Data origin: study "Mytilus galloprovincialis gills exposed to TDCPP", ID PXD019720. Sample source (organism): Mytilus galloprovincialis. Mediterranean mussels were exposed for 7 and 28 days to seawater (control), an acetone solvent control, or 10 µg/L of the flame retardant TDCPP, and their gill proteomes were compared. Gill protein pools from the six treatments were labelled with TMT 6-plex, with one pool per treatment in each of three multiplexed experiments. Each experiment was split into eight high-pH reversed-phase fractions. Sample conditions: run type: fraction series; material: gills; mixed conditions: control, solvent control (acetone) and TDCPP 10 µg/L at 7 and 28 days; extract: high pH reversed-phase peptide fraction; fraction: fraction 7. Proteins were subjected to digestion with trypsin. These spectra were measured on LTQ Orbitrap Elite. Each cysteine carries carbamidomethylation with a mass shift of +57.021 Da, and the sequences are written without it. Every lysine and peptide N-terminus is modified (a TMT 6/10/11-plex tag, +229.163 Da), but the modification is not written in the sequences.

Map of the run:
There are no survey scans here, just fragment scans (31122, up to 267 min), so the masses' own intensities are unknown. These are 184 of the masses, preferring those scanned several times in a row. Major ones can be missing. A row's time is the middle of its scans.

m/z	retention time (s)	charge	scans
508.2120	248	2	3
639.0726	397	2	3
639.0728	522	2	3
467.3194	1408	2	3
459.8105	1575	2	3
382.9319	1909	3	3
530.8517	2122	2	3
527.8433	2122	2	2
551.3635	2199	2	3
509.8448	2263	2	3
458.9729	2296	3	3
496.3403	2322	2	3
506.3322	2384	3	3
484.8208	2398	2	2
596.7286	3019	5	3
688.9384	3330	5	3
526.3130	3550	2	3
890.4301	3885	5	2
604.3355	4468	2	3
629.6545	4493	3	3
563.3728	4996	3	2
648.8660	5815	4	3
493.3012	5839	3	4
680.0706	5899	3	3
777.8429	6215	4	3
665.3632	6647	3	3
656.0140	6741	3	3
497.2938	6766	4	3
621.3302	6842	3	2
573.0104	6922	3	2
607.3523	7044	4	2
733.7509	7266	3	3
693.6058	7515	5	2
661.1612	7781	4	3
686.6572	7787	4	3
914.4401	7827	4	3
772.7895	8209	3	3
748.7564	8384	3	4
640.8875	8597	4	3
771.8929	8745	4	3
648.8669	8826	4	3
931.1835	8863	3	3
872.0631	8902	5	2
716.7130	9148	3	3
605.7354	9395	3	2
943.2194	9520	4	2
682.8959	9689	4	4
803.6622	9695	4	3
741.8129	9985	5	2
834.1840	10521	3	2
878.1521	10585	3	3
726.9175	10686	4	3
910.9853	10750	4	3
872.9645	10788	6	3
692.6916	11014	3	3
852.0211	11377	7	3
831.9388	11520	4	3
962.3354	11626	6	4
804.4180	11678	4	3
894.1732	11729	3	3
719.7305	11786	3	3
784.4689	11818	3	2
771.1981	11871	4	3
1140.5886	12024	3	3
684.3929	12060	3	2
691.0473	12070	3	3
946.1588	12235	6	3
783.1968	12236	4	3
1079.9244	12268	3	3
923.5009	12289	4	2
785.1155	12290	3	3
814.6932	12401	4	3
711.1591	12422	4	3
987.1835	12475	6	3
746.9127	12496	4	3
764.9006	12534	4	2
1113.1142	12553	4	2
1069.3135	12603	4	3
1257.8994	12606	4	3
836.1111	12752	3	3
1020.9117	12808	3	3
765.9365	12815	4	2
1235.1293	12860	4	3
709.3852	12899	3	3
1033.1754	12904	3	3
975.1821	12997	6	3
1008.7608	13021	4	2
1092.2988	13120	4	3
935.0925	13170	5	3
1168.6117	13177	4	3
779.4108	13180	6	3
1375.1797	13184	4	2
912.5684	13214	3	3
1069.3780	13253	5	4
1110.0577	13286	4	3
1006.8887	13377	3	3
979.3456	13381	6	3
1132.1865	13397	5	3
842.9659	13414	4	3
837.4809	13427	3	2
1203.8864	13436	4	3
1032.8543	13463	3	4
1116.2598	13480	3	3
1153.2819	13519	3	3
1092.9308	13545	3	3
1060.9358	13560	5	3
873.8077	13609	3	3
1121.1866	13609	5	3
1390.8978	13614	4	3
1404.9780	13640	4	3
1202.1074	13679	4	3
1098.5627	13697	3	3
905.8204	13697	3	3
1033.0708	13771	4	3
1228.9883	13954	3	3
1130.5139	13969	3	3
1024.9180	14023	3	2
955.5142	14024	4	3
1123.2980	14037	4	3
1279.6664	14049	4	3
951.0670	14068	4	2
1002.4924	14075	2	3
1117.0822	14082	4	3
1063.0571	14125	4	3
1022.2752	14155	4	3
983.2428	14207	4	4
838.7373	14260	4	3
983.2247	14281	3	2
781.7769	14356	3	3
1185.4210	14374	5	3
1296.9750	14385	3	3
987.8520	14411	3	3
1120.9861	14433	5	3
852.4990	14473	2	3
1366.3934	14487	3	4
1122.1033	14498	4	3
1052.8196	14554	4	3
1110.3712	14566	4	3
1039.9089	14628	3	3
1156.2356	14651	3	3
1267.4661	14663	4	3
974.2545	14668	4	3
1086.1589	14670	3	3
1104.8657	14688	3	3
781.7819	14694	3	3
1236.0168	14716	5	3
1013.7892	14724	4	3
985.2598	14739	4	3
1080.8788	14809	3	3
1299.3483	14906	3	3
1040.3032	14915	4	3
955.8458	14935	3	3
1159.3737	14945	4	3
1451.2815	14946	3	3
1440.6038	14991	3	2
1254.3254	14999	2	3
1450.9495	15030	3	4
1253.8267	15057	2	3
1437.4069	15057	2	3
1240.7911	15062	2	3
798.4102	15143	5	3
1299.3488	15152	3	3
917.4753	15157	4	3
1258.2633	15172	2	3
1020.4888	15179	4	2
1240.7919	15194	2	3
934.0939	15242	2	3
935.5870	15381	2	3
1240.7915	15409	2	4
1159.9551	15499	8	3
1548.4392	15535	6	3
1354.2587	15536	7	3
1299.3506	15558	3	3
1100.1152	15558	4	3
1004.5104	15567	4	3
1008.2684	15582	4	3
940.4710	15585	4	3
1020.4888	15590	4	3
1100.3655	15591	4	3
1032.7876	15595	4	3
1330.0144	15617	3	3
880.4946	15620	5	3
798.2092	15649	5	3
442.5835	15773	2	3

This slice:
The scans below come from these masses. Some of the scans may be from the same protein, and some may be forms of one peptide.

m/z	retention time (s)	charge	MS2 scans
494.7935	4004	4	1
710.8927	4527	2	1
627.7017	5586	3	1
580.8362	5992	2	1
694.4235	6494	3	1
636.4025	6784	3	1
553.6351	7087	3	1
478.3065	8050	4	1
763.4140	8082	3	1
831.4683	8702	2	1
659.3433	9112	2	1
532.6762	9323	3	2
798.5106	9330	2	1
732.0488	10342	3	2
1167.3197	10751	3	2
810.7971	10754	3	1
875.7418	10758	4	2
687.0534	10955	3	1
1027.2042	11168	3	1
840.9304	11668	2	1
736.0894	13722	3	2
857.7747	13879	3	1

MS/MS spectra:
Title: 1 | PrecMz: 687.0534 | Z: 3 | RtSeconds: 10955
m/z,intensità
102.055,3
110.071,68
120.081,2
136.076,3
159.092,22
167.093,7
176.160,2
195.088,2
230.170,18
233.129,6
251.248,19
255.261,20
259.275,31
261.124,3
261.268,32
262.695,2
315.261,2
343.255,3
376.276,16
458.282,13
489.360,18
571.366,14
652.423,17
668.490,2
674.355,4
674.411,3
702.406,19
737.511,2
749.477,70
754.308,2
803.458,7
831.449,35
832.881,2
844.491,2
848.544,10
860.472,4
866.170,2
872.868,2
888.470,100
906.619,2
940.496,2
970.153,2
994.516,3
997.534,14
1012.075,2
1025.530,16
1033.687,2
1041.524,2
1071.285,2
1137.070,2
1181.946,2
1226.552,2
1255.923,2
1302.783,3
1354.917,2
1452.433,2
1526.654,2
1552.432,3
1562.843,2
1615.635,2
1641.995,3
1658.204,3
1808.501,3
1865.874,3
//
Fragment assignments:
ion	m/z
y1	376.276
y2	489.360
y3	652.423
y4	749.477
y5	848.544
b1	343.255
b2	458.282
b3	571.366
b4	702.406
b5	831.449
b6	888.470
b7	1025.530
a1	315.261
a4	674.411
a5	803.458
a6	860.472
a7	997.534
GH-CO internal	167.093
GH internal	195.088
PY-CO internal	233.129
PY internal	261.124
immonium E	102.055
immonium H	110.071
immonium Y	136.076
immonium W	159.092
cleaved tag	230.170
Suggested sequence: LDLMEGHWVPYLK
Probability correct: 99%

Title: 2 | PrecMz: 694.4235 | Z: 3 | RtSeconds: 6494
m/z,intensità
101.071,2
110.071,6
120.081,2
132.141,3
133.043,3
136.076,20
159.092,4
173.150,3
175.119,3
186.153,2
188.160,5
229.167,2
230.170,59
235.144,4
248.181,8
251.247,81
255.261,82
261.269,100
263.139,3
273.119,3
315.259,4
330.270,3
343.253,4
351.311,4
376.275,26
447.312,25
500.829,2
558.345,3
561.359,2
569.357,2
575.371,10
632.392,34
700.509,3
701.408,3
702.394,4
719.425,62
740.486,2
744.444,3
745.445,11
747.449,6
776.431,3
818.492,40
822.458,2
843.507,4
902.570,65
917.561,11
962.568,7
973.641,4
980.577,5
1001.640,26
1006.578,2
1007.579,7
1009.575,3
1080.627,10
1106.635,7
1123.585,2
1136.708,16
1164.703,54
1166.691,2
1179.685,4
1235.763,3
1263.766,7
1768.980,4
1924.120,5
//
Fragment assignments:
ion	m/z
y1	376.275
y2	447.312
y3	575.371
y4	632.392
y5	719.425
y6	818.492
y7	917.561
y8	1080.627
y9	1179.685
b1	343.253
b2	700.509
b4	902.570
b5	1001.640
b6	1164.703
b7	1263.766
y3-NH3	558.345
y5-H2O	701.408
y5-NH3	702.394
a1	315.259
a5	973.641
a6	1136.708
VY-CO internal	235.144
VY internal	263.139
SGQ internal	273.119
immonium Q	101.071
immonium Y	136.076
cleaved tag	230.170
Suggested sequence: LKSDVYVVSGQAK
Probability correct: 99%

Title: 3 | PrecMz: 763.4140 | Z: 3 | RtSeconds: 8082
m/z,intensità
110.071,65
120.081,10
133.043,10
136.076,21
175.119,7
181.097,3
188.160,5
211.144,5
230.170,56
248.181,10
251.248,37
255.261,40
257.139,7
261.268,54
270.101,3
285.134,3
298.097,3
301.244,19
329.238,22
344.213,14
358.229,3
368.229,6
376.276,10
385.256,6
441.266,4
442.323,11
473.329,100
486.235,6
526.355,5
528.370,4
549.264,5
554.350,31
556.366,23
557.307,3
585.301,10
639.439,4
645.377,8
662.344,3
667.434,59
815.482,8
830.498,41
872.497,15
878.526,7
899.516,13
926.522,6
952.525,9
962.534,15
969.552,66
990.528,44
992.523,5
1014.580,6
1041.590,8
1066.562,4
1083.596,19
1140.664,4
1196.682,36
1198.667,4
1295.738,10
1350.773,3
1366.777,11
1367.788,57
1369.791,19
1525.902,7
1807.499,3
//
Fragment assignments:
ion	m/z
y1	376.276
y2	473.329
y4	645.377
y6	815.482
y8	1014.580
b1	344.213
b2	441.266
b3	554.350
b4	667.434
b5	830.498
b6	990.528
y7-NH3	926.522
a3	526.355
a4	639.439
a6	962.534
immonium H	110.071
immonium F	120.081
immonium C(cam)	133.043
immonium Y	136.076
cleaved tag	230.170
Suggested sequence: NPLIYCHFAQGIGDPK
Probability correct: 99%
Likely also present: VLNPPAGYVPIR [z=2] - y1 175.119, y3 385.256, b2 442.323, b3 556.366, y8 872.497, b7 878.526, y9 969.552, b8 1041.590, y10 1083.596, b9 1140.664, y11 1196.682

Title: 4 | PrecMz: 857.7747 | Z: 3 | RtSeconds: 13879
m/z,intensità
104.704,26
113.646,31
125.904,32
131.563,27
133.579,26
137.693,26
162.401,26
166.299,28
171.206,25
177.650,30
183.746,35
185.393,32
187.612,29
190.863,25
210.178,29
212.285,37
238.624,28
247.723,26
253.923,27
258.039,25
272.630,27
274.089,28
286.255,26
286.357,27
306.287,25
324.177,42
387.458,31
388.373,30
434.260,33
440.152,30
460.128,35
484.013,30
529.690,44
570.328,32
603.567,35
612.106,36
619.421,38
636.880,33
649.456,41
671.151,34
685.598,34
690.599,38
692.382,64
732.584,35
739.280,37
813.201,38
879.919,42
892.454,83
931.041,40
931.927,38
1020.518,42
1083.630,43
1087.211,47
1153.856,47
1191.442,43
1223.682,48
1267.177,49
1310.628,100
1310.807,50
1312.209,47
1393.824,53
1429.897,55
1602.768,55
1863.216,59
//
Fragment assignments:
ion	m/z
y10	1310.628
b4	692.382
b6	892.454
b7	1020.518
Suggested sequence: IYGEAEQIQPTQLFESWFR
Probability correct: 60%
Other possibilities: something unlisted (40%)

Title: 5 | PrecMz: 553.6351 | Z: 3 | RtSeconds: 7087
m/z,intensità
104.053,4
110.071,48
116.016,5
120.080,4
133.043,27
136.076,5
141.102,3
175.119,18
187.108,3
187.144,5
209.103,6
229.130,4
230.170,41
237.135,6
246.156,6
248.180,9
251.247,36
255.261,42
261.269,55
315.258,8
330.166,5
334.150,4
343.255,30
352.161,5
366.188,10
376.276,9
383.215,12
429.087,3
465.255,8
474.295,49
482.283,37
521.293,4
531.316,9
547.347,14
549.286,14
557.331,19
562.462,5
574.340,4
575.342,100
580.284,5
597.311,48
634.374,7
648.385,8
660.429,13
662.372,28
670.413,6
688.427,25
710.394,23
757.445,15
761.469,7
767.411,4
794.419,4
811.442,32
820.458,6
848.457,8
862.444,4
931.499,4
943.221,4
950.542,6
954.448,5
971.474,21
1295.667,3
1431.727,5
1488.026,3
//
Fragment assignments:
ion	m/z
y1	175.119
y2	246.156
y3	383.215
y4	482.283
y5	597.311
y6	710.394
y7	811.442
y8	971.474
b1	343.255
b2	474.295
b3	575.342
b4	688.427
b5	848.457
y2-NH3	229.130
y3-NH3	366.188
y4-NH3	465.255
y5-NH3	580.284
y7-NH3	794.419
y8-NH3	954.448
b3-H2O	557.331
b4-H2O	670.413
b6-H2O	931.499
a1	315.258
a3	547.347
a4	660.429
a5	820.458
HA internal	209.103
VH internal	237.135
TID internal	330.166
DVH internal	352.161
immonium M	104.053
immonium H	110.071
immonium C(cam)	133.043
cleaved tag	230.170
Suggested sequence: IMTICTIDVHAR
Probability correct: 99%

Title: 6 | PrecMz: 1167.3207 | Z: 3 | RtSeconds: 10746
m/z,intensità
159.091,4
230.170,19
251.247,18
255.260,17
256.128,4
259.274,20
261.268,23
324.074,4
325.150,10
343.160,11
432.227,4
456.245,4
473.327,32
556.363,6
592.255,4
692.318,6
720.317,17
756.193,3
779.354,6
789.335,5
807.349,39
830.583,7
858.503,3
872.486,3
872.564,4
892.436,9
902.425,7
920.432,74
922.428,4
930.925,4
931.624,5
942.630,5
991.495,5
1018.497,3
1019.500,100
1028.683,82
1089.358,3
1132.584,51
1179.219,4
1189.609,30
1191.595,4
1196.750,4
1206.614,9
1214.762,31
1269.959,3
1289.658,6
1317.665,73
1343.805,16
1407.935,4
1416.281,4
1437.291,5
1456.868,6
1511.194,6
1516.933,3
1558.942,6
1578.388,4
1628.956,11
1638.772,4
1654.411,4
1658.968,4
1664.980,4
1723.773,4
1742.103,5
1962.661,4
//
Fragment assignments:
ion	m/z
y2	473.327
y3	830.583
y4	931.624
y5	1028.683
y6	1214.762
y7	1343.805
b2	432.227
b3	592.255
b4	720.317
b5	807.349
b6	920.432
b7	1019.500
b8	1132.584
b9	1189.609
b10	1317.665
y6-H2O	1196.750
b5-H2O	789.335
b6-H2O	902.425
a4	692.318
a5	779.354
a6	892.436
PTG internal	256.128
PTGS internal	343.160
PTGSL internal	456.245
PTK internal	556.363
immonium W	159.091
cleaved tag	230.170
Suggested sequence: SDCQSIVIGQPTGSLVATLEWPTKPK
Probability correct: 99%

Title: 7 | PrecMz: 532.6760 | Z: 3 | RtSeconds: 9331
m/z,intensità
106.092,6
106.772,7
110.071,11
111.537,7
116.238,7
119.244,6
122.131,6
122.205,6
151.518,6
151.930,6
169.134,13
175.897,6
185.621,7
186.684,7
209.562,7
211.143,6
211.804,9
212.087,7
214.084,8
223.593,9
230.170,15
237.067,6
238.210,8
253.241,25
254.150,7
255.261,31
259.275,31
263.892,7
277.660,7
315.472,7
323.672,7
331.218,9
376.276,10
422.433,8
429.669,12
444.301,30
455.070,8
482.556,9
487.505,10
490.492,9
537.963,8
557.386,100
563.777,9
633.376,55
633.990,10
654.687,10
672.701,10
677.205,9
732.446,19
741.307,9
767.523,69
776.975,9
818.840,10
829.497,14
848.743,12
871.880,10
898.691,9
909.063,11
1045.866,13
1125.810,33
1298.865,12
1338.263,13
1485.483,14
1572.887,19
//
Fragment assignments:
ion	m/z
y1	376.276
y4	633.376
y5	732.446
y6	829.497
b1	331.218
b2	444.301
b3	557.386
b5	767.523
PVG internal	254.150
cleaved tag	230.170
Suggested sequence: TLLPLPVGAEK
Probability correct: 99%

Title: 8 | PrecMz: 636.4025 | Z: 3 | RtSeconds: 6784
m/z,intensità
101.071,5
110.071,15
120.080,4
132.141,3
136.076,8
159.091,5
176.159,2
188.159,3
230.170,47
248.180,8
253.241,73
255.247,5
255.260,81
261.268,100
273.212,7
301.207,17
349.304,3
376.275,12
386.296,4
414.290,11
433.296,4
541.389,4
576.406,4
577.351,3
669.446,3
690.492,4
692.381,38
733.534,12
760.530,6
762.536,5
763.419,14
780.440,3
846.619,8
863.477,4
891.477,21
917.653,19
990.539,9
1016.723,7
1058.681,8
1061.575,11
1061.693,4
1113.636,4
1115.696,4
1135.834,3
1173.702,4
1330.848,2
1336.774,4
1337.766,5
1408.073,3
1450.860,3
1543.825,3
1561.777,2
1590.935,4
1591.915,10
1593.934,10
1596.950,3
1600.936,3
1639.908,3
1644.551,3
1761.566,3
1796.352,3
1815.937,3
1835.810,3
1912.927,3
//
Fragment assignments:
ion	m/z
y1	376.275
y2	733.534
y3	846.619
y4	917.653
y5	1016.723
y8	1330.848
b1	301.207
b2	414.290
b3	577.351
b4	692.381
b5	763.419
b6	891.477
b7	990.539
b8	1061.575
a1	273.212
a2	386.296
a6	863.477
immonium Q	101.071
immonium Y	136.076
cleaved tag	230.170
Suggested sequence: AIYDAQVAIKK
Probability correct: 99%

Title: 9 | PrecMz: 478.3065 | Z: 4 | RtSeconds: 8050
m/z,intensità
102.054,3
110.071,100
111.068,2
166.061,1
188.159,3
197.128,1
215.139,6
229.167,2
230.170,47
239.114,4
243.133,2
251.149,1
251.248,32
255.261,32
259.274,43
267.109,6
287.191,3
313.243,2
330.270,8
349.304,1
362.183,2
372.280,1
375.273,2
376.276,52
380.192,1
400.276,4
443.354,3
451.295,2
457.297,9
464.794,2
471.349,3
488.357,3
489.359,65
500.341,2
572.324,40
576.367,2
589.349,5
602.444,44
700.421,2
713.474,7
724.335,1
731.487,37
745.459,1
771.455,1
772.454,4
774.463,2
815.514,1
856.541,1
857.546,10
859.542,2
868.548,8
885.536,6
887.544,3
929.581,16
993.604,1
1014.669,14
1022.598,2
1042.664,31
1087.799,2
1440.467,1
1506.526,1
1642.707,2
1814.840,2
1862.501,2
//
Fragment assignments:
ion	m/z
y1	376.276
y2	489.359
y3	602.444
y4	731.487
y5	868.548
b1	287.191
b2	400.276
b3	457.297
b4	572.324
b5	929.581
b6	1042.664
y2-H2O	471.349
y4-H2O	713.474
a2	372.280
a6	1014.669
EL-CO internal	215.139
HE-CO internal	239.114
EL internal	243.133
LH internal	251.149
HE internal	267.109
LHE-H2O internal	362.183
LHE internal	380.192
immonium E	102.054
immonium H	110.071
cleaved tag	230.170
Suggested sequence: GLGDKLHELLK
Probability correct: 99%

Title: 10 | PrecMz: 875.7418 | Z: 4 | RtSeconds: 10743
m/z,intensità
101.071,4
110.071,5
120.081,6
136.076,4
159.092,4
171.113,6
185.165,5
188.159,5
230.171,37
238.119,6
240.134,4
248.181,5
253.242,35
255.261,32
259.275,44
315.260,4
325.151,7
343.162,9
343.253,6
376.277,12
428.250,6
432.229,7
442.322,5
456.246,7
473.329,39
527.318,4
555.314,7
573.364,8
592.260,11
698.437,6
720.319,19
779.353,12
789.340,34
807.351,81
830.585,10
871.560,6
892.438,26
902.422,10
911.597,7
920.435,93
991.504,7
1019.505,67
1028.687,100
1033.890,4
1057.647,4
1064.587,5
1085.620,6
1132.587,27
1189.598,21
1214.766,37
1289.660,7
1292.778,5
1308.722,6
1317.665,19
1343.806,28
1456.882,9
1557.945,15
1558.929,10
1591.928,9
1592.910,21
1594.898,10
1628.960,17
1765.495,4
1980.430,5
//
The same neutral mass as scan 6, in a different charge state and at about the same time. Shared peaks include scan 6's b8, b9, b10, y2, y3, y5, y6 and y7.
Fragment assignments:
ion	m/z
y1	376.277
y2	473.329
y3	830.585
y5	1028.687
y6	1214.766
y7	1343.806
y8	1456.882
y9	1557.945
b2	432.229
b3	592.260
b4	720.319
b5	807.351
b6	920.435
b7	1019.505
b8	1132.587
b9	1189.598
b10	1317.665
b5-H2O	789.340
b6-H2O	902.422
a5	779.353
a6	892.438
a7	991.504
IG internal	171.113
PTGS internal	343.162
QSIV internal	428.250
PTGSL internal	456.246
PTGSLV internal	555.314
immonium Q	101.071
immonium W	159.092
cleaved tag	230.171
Suggested sequence: SDCQSIVIGQPTGSLVATLEWPTKPK
Probability correct: 99%

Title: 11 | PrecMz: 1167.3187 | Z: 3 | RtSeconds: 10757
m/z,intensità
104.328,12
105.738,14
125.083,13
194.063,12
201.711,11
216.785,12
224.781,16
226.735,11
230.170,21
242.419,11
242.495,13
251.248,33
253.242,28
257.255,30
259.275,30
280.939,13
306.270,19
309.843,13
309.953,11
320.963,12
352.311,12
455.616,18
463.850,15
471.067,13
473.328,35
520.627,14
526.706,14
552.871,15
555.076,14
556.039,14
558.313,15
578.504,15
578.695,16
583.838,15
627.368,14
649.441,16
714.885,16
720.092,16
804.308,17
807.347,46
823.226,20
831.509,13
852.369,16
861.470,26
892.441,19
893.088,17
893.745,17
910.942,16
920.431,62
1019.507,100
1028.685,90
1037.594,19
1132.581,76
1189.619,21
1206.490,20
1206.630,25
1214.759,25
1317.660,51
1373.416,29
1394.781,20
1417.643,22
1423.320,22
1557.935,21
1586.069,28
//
Same neutral mass as scan 10, at another charge and at about the same time. Shared peaks include that scan's b6, b7, b8, b10, y2, y5, y6 and y9.
Fragment assignments:
ion	m/z
y2	473.328
y5	1028.685
y6	1214.759
y9	1557.935
b5	807.347
b6	920.431
b7	1019.507
b8	1132.581
b10	1317.660
a6	892.441
cleaved tag	230.170
Suggested sequence: SDCQSIVIGQPTGSLVATLEWPTKPK
Probability correct: 90%

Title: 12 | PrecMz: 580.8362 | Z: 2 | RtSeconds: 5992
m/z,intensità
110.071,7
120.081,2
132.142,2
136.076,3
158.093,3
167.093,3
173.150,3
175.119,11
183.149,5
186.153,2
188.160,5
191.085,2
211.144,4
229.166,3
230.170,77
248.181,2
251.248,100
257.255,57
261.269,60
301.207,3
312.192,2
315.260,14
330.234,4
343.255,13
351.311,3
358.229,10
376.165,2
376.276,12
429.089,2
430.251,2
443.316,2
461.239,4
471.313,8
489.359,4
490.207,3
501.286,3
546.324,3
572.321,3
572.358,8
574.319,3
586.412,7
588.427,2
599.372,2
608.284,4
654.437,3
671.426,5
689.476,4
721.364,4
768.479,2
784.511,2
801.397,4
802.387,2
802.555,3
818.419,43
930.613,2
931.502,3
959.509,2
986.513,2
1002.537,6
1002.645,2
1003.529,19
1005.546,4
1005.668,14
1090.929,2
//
Fragment assignments:
ion	m/z
y1	175.119
y5	608.284
y6	721.364
y7	818.419
b1	343.255
b4	654.437
b5	768.479
y1-NH3	158.093
y3-NH3	376.165
y4-NH3	490.207
y7-NH3	801.397
a1	315.260
parent-NH3²⁺	572.321
cleaved tag	230.170
Suggested sequence: IPLTNSMR
Probability correct: 99%

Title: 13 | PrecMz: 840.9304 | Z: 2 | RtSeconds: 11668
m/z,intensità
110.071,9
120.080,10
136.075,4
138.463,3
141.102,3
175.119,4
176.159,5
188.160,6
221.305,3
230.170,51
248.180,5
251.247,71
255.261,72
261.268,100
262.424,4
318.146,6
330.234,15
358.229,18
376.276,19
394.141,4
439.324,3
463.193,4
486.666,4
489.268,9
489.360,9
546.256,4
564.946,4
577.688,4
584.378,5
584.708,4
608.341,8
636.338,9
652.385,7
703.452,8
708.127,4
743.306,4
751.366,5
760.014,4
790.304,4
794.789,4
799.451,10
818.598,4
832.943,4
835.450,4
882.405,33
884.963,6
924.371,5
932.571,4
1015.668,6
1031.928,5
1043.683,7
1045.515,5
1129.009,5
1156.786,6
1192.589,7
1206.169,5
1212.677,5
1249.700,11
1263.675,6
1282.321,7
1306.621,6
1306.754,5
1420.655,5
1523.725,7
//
Fragment assignments:
ion	m/z
y1	376.276
y3	652.385
y4	799.451
y6	1045.515
y7	1192.589
b1	358.229
b2	489.268
b3	636.338
b5	882.405
a1	330.234
a3	608.341
FMD internal	394.141
immonium F	120.080
cleaved tag	230.170
Suggested sequence: QMFMDFFEK
Probability correct: 99%

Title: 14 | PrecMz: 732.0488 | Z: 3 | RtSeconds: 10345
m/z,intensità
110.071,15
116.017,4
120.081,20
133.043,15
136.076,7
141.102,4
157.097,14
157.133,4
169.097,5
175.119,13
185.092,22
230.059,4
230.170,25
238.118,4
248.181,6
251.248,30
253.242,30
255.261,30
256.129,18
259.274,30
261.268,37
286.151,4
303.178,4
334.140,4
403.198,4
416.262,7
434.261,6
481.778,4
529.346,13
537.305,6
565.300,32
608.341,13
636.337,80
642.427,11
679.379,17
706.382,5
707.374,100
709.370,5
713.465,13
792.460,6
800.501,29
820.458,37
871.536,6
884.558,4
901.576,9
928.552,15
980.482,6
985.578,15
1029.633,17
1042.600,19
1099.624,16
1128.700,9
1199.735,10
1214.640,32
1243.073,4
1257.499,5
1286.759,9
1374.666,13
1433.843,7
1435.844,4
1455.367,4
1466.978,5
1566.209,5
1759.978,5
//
Fragment assignments:
ion	m/z
y1	175.119
y2	303.178
y3	416.262
y4	529.346
y5	642.427
y6	713.465
y7	800.501
y8	871.536
y9	928.552
y10	985.578
y11	1042.600
y12	1099.624
y13	1214.640
y14	1374.666
b2	434.261
b3	565.300
b4	636.337
b5	707.374
b6	820.458
b7	980.482
y2-NH3	286.151
a3	537.305
a4	608.341
a5	679.379
a6	792.460
immonium F	120.081
immonium C(cam)	133.043
cleaved tag	230.170
Suggested sequence: FGMAAICN[Deamidated]GGGGASAILIQR
Probability correct: 90%

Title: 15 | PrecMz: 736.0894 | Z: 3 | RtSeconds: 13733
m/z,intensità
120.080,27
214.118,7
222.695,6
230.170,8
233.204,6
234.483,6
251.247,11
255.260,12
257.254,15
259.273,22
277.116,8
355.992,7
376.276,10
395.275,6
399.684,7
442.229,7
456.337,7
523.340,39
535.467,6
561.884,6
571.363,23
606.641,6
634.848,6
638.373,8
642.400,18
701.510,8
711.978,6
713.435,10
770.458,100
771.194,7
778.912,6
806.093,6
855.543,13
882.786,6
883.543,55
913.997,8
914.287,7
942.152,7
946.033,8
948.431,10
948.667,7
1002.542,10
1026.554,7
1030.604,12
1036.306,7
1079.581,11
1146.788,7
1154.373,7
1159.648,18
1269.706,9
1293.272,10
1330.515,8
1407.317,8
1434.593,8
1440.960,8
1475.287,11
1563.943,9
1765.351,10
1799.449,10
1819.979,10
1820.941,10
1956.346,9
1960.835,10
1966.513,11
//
Fragment assignments:
ion	m/z
y1	376.276
y2	523.340
y3	638.373
b2	456.337
b3	571.363
b4	642.400
b5	713.435
b6	770.458
b7	883.543
b8	1030.604
b9	1159.648
a7	855.543
VN internal	214.118
FE internal	277.116
EVNV internal	442.229
immonium F	120.080
cleaved tag	230.170
Suggested sequence: LLDAAGLFEVNVPDFK
Probability correct: 99%

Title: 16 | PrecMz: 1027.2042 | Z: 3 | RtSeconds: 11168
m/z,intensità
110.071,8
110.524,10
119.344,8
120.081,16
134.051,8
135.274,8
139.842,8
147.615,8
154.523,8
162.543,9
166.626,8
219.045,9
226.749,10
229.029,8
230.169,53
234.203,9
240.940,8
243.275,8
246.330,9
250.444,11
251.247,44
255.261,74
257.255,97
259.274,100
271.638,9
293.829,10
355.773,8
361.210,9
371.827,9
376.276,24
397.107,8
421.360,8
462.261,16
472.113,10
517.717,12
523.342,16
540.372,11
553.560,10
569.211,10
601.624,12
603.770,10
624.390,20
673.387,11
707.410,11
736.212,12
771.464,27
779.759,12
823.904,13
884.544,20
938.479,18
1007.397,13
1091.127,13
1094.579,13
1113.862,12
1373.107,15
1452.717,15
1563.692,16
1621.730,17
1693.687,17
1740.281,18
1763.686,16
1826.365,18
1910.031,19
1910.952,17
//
Fragment assignments:
ion	m/z
y1	376.276
y2	523.342
y3	624.390
y4	771.464
y5	884.544
b1	361.210
b2	462.261
b6	938.479
b7	1094.579
immonium F	120.081
cleaved tag	230.169
Suggested sequence: MTITFDRPYNNEQNEILFTFK
Probability correct: 90%

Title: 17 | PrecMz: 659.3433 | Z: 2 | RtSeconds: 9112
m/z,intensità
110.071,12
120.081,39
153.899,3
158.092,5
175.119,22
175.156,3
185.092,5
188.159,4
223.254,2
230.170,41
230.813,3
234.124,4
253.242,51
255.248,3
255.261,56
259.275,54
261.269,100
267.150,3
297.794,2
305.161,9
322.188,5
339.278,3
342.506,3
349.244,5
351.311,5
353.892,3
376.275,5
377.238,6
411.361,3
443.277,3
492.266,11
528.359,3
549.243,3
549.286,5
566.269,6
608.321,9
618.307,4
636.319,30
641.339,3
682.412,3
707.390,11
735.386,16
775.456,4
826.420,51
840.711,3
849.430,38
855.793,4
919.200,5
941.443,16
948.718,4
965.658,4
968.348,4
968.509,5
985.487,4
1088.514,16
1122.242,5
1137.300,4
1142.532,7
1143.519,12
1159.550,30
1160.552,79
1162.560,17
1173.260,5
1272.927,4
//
Fragment assignments:
ion	m/z
y1	175.119
y2	322.188
y7	826.420
y8	941.443
b1	377.238
b2	492.266
b3	549.286
b4	636.319
b5	735.386
b6	849.430
y1-NH3	158.092
y2-NH3	305.161
y4-NH3	566.269
b4-H2O	618.307
a1	349.244
a4	608.321
a5	707.390
immonium F	120.081
cleaved tag	230.170
Suggested sequence: FDGSVNFFR
Probability correct: 99%

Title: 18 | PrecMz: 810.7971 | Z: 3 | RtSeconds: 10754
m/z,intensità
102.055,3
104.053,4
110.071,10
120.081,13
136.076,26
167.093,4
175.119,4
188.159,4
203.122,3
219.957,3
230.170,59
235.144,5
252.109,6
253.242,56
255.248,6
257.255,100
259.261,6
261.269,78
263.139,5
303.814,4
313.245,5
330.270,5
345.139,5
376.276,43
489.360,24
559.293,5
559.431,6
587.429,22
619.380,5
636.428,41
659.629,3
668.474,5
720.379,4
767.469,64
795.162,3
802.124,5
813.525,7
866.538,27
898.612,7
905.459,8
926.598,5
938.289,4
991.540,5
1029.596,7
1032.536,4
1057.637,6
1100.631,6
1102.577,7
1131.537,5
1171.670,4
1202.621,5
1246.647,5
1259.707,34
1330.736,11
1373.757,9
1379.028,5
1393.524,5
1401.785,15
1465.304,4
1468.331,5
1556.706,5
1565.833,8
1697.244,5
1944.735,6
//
Fragment assignments:
ion	m/z
y1	376.276
y2	489.360
y3	636.428
y4	767.469
y5	866.538
y6	1029.596
y7	1100.631
y8	1171.670
b1	587.429
b3	813.525
b4	926.598
b5	1057.637
b7	1259.707
b8	1330.736
b9	1401.785
a1	559.431
a4	898.612
YV-CO internal	235.144
YV internal	263.139
SDAA internal	345.139
immonium E	102.055
immonium M	104.053
immonium F	120.081
immonium Y	136.076
cleaved tag	230.170
Suggested sequence: KPEIMSDAAYVMFIK
Probability correct: 99%

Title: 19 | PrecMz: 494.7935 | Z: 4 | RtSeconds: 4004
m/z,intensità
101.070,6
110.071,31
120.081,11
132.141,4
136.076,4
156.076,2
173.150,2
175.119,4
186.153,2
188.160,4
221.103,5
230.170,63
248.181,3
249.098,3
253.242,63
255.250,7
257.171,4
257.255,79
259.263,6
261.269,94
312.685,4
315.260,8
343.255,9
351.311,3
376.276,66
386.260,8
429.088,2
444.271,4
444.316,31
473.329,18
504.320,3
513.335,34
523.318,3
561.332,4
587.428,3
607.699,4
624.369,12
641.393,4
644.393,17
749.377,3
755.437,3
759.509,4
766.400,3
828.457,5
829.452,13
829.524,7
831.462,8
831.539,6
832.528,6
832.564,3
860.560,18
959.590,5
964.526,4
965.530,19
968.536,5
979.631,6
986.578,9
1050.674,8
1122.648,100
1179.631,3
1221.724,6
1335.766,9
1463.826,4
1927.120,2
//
Fragment assignments:
ion	m/z
y1	376.276
y2	513.335
y2²⁺	257.171
y3	641.393
y4	755.437
b1	587.428
b3	759.509
b4	860.560
b5²⁺	504.320
b6	1122.648
b7	1221.724
b8	1335.766
b9	1463.826
y3-NH3	624.369
y3-NH3²⁺	312.685
a4	832.564
immonium Q	101.070
immonium H	110.071
immonium F	120.081
cleaved tag	230.170
Suggested sequence: KTATFDVNQHK
Probability correct: 99%

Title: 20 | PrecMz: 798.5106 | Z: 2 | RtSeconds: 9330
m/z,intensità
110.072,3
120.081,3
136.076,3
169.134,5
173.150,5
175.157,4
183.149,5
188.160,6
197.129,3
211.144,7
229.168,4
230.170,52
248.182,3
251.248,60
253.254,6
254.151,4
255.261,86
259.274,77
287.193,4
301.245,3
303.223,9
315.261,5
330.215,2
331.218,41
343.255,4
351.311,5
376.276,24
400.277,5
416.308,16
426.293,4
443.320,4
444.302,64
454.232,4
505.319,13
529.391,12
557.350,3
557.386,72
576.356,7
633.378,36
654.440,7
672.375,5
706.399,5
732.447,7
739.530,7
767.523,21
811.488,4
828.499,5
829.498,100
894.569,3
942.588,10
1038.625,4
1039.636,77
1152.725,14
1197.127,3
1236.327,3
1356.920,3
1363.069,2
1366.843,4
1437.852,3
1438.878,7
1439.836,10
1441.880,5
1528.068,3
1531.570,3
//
The same neutral mass as scan 7, at another charge and at about the same time. Recurring here: scan 7's b1, b2, b3, b5, y1, y4, y5 and y6.
Fragment assignments:
ion	m/z
y1	376.276
y2	505.319
y3	576.356
y4	633.378
y5	732.447
y6	829.498
y7	942.588
y8	1039.636
y9	1152.725
b1	331.218
b2	444.302
b3	557.386
b4	654.440
b5	767.523
y6-H2O	811.488
b2-H2O	426.293
a1	303.223
a2	416.308
a3	529.391
a5	739.530
PV-CO internal	169.134
LP-CO internal	183.149
PV internal	197.129
LP internal	211.144
PVG internal	254.151
PVGAE internal	454.232
cleaved tag	230.170
Suggested sequence: TLLPLPVGAEK
Probability correct: 99%

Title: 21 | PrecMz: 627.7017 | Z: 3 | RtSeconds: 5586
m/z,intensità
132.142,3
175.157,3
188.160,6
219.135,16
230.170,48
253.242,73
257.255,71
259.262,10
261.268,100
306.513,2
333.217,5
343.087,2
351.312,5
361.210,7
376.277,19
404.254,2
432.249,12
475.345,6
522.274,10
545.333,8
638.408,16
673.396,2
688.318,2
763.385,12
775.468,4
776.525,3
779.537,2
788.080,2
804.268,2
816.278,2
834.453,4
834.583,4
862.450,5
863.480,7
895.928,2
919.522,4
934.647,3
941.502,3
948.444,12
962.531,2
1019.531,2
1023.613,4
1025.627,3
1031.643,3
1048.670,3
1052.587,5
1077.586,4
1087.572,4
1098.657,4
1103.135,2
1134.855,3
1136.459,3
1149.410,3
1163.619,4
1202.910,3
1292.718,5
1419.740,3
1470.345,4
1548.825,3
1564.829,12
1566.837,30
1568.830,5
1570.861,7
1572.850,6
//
Fragment assignments:
ion	m/z
y1	376.277
y3	834.583
y5	1048.670
b1	361.210
b2	432.249
b3	545.333
b4	673.396
b6	948.444
y5-NH3	1031.643
a1	333.217
a2	404.254
cleaved tag	230.170
Suggested sequence: MALQCDVTKK
Probability correct: 90%

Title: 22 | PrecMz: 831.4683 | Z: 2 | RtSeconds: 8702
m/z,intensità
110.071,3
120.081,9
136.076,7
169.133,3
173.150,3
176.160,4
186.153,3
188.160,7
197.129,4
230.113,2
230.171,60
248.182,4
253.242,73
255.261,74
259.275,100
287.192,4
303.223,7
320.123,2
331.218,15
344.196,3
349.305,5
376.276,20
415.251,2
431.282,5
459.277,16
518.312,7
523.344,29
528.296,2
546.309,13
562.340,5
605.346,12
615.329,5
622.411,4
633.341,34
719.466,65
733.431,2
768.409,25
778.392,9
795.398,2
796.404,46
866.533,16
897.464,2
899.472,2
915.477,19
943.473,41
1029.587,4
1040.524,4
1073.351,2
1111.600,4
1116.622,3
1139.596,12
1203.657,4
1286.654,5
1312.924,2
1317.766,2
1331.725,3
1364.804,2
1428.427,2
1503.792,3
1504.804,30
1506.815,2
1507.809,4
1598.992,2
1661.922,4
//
Fragment assignments:
ion	m/z
y1	376.276
y2	523.344
y3	622.411
y4	719.466
y5	866.533
y7	1116.622
y8	1203.657
y9	1331.725
b1	331.218
b2	459.277
b3	546.309
b4	633.341
b5	796.404
b6	943.473
b7	1040.524
b8	1139.596
b9	1286.654
b3-H2O	528.296
b4-H2O	615.329
b5-H2O	778.392
a1	303.223
a2	431.282
a3	518.312
a4	605.346
a5	768.409
a6	915.477
a8	1111.600
parent	1661.922
PV-CO internal	169.133
PV internal	197.129
FPV internal	344.196
immonium F	120.081
immonium Y	136.076
cleaved tag	230.171
Suggested sequence: TQSSYFPVFK
Probability correct: 99%

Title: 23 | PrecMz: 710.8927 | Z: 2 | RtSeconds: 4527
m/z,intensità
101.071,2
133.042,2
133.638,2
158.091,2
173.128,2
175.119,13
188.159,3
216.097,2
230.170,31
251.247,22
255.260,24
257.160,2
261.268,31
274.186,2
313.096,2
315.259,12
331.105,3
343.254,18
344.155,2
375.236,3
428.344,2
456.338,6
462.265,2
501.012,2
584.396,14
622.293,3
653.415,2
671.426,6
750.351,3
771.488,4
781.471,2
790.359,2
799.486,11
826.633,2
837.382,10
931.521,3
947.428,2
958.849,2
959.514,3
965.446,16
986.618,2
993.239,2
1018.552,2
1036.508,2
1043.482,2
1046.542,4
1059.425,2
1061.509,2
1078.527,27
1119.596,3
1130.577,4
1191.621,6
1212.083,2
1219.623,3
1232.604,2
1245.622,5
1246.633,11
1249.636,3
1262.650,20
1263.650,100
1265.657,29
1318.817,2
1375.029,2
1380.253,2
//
Fragment assignments:
ion	m/z
y1	175.119
y2	274.186
y3	375.236
y4	462.265
y5	622.293
y6	750.351
y7	837.382
y8	965.446
y9	1078.527
b1	343.254
b2	456.338
b3	584.396
b4	671.426
b5	799.486
b6	959.514
b7	1046.542
y1-NH3	158.091
y2-NH3	257.160
y8-H2O	947.428
y9-NH3	1061.509
b4-H2O	653.415
b5-H2O	781.471
b8-NH3	1130.577
a1	315.259
a2	428.344
a5	771.488
a6	931.521
a7	1018.552
QSQ internal	344.155
immonium Q	101.071
immonium C(cam)	133.042
cleaved tag	230.170
Suggested sequence: LLQSQCSTVR
Probability correct: 99%

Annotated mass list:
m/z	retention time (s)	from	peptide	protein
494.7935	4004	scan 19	KTATFDVNQHK	a variant or close relative of Dynein heavy chain, axonemal (A0A8B6DPS1)
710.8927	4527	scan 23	LLQSQCSTVR	Dynein heavy chain, axonemal (A0A8B6DPS1)
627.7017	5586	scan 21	MALQCDVTKK	a variant or close relative of Dynein heavy chain, axonemal (A0A8B6DPS1)
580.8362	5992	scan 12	IPLTNSMR	a variant or close relative of Dynein heavy chain, axonemal (A0A8B6DPS1)
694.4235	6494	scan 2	LKSDVYVVSGQAK	Dynein heavy chain, axonemal (A0A8B6DPS1)
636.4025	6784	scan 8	AIYDAQVAIKK	Dynein heavy chain, axonemal (A0A8B6DPS1)
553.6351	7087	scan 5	IMTICTIDVHAR	Dynein heavy chain, axonemal (A0A8B6DPS1)
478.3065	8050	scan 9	GLGDKLHELLK	Dynein heavy chain, axonemal (A0A8B6DPS1)
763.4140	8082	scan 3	NPLIYCHFAQGIGDPK	a variant or close relative of Dynein heavy chain, axonemal (A0A8B6DPS1)
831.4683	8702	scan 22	TQSSYFPVFK	Dynein heavy chain, axonemal (A0A8B6DPS1)
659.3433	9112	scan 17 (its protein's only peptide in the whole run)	FDGSVNFFR	Fibrinogen-related protein (A0A3L5TT38) (rests on one peptide)
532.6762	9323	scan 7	TLLPLPVGAEK	Dynein heavy chain, axonemal (A0A8B6DPS1)
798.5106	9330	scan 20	TLLPLPVGAEK	Dynein heavy chain, axonemal (A0A8B6DPS1)
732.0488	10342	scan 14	FGMAAICN[Deamidated]GGGGASAILIQR	protein-glutamine gamma-glutamyltransferase (A0A8B6FD26)
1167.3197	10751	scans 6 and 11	SDCQSIVIGQPTGSLVATLEWPTKPK	Dynein heavy chain, axonemal (A0A8B6DPS1)
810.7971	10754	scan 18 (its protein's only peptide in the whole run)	KPEIMSDAAYVMFIK	Hydroxysteroid dehydrogenase-like protein 2 (A0A8B6BVE0) (rests on one peptide)
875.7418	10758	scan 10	SDCQSIVIGQPTGSLVATLEWPTKPK	Dynein heavy chain, axonemal (A0A8B6DPS1)
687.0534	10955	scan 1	LDLMEGHWVPYLK	a variant or close relative of Dynein heavy chain, axonemal (A0A8B6DPS1)
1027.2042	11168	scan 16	MTITFDRPYNNEQNEILFTFK	protein-glutamine gamma-glutamyltransferase (A0A8B6FD26)
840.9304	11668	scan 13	QMFMDFFEK	Dynein heavy chain, axonemal (A0A8B6DPS1)
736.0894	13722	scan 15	LLDAAGLFEVNVPDFK	Dynein heavy chain, axonemal (A0A8B6DPS1)
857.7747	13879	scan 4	IYGEAEQIQPTQLFESWFR (uncertain)	Dynein heavy chain, axonemal (A0A8B6DPS1), if the peptide is right

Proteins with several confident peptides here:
- Scans 1, 2, 3, 5, 6, 7, 8, 9, 10, 11, 12, 13, 15, 19, 20, 21, 22 and 23: 15 peptides of Dynein heavy chain, axonemal (MGAL_10B063050, A0A8B6DPS1) or of its close relatives. Scan 4 may belong here too.
- Scans 14 and 16: 2 peptides of protein-glutamine gamma-glutamyltransferase (MGAL_10B067886, A0A8B6FD26). These scans cover residues 161-181 and 980-999 of its 1000 residues.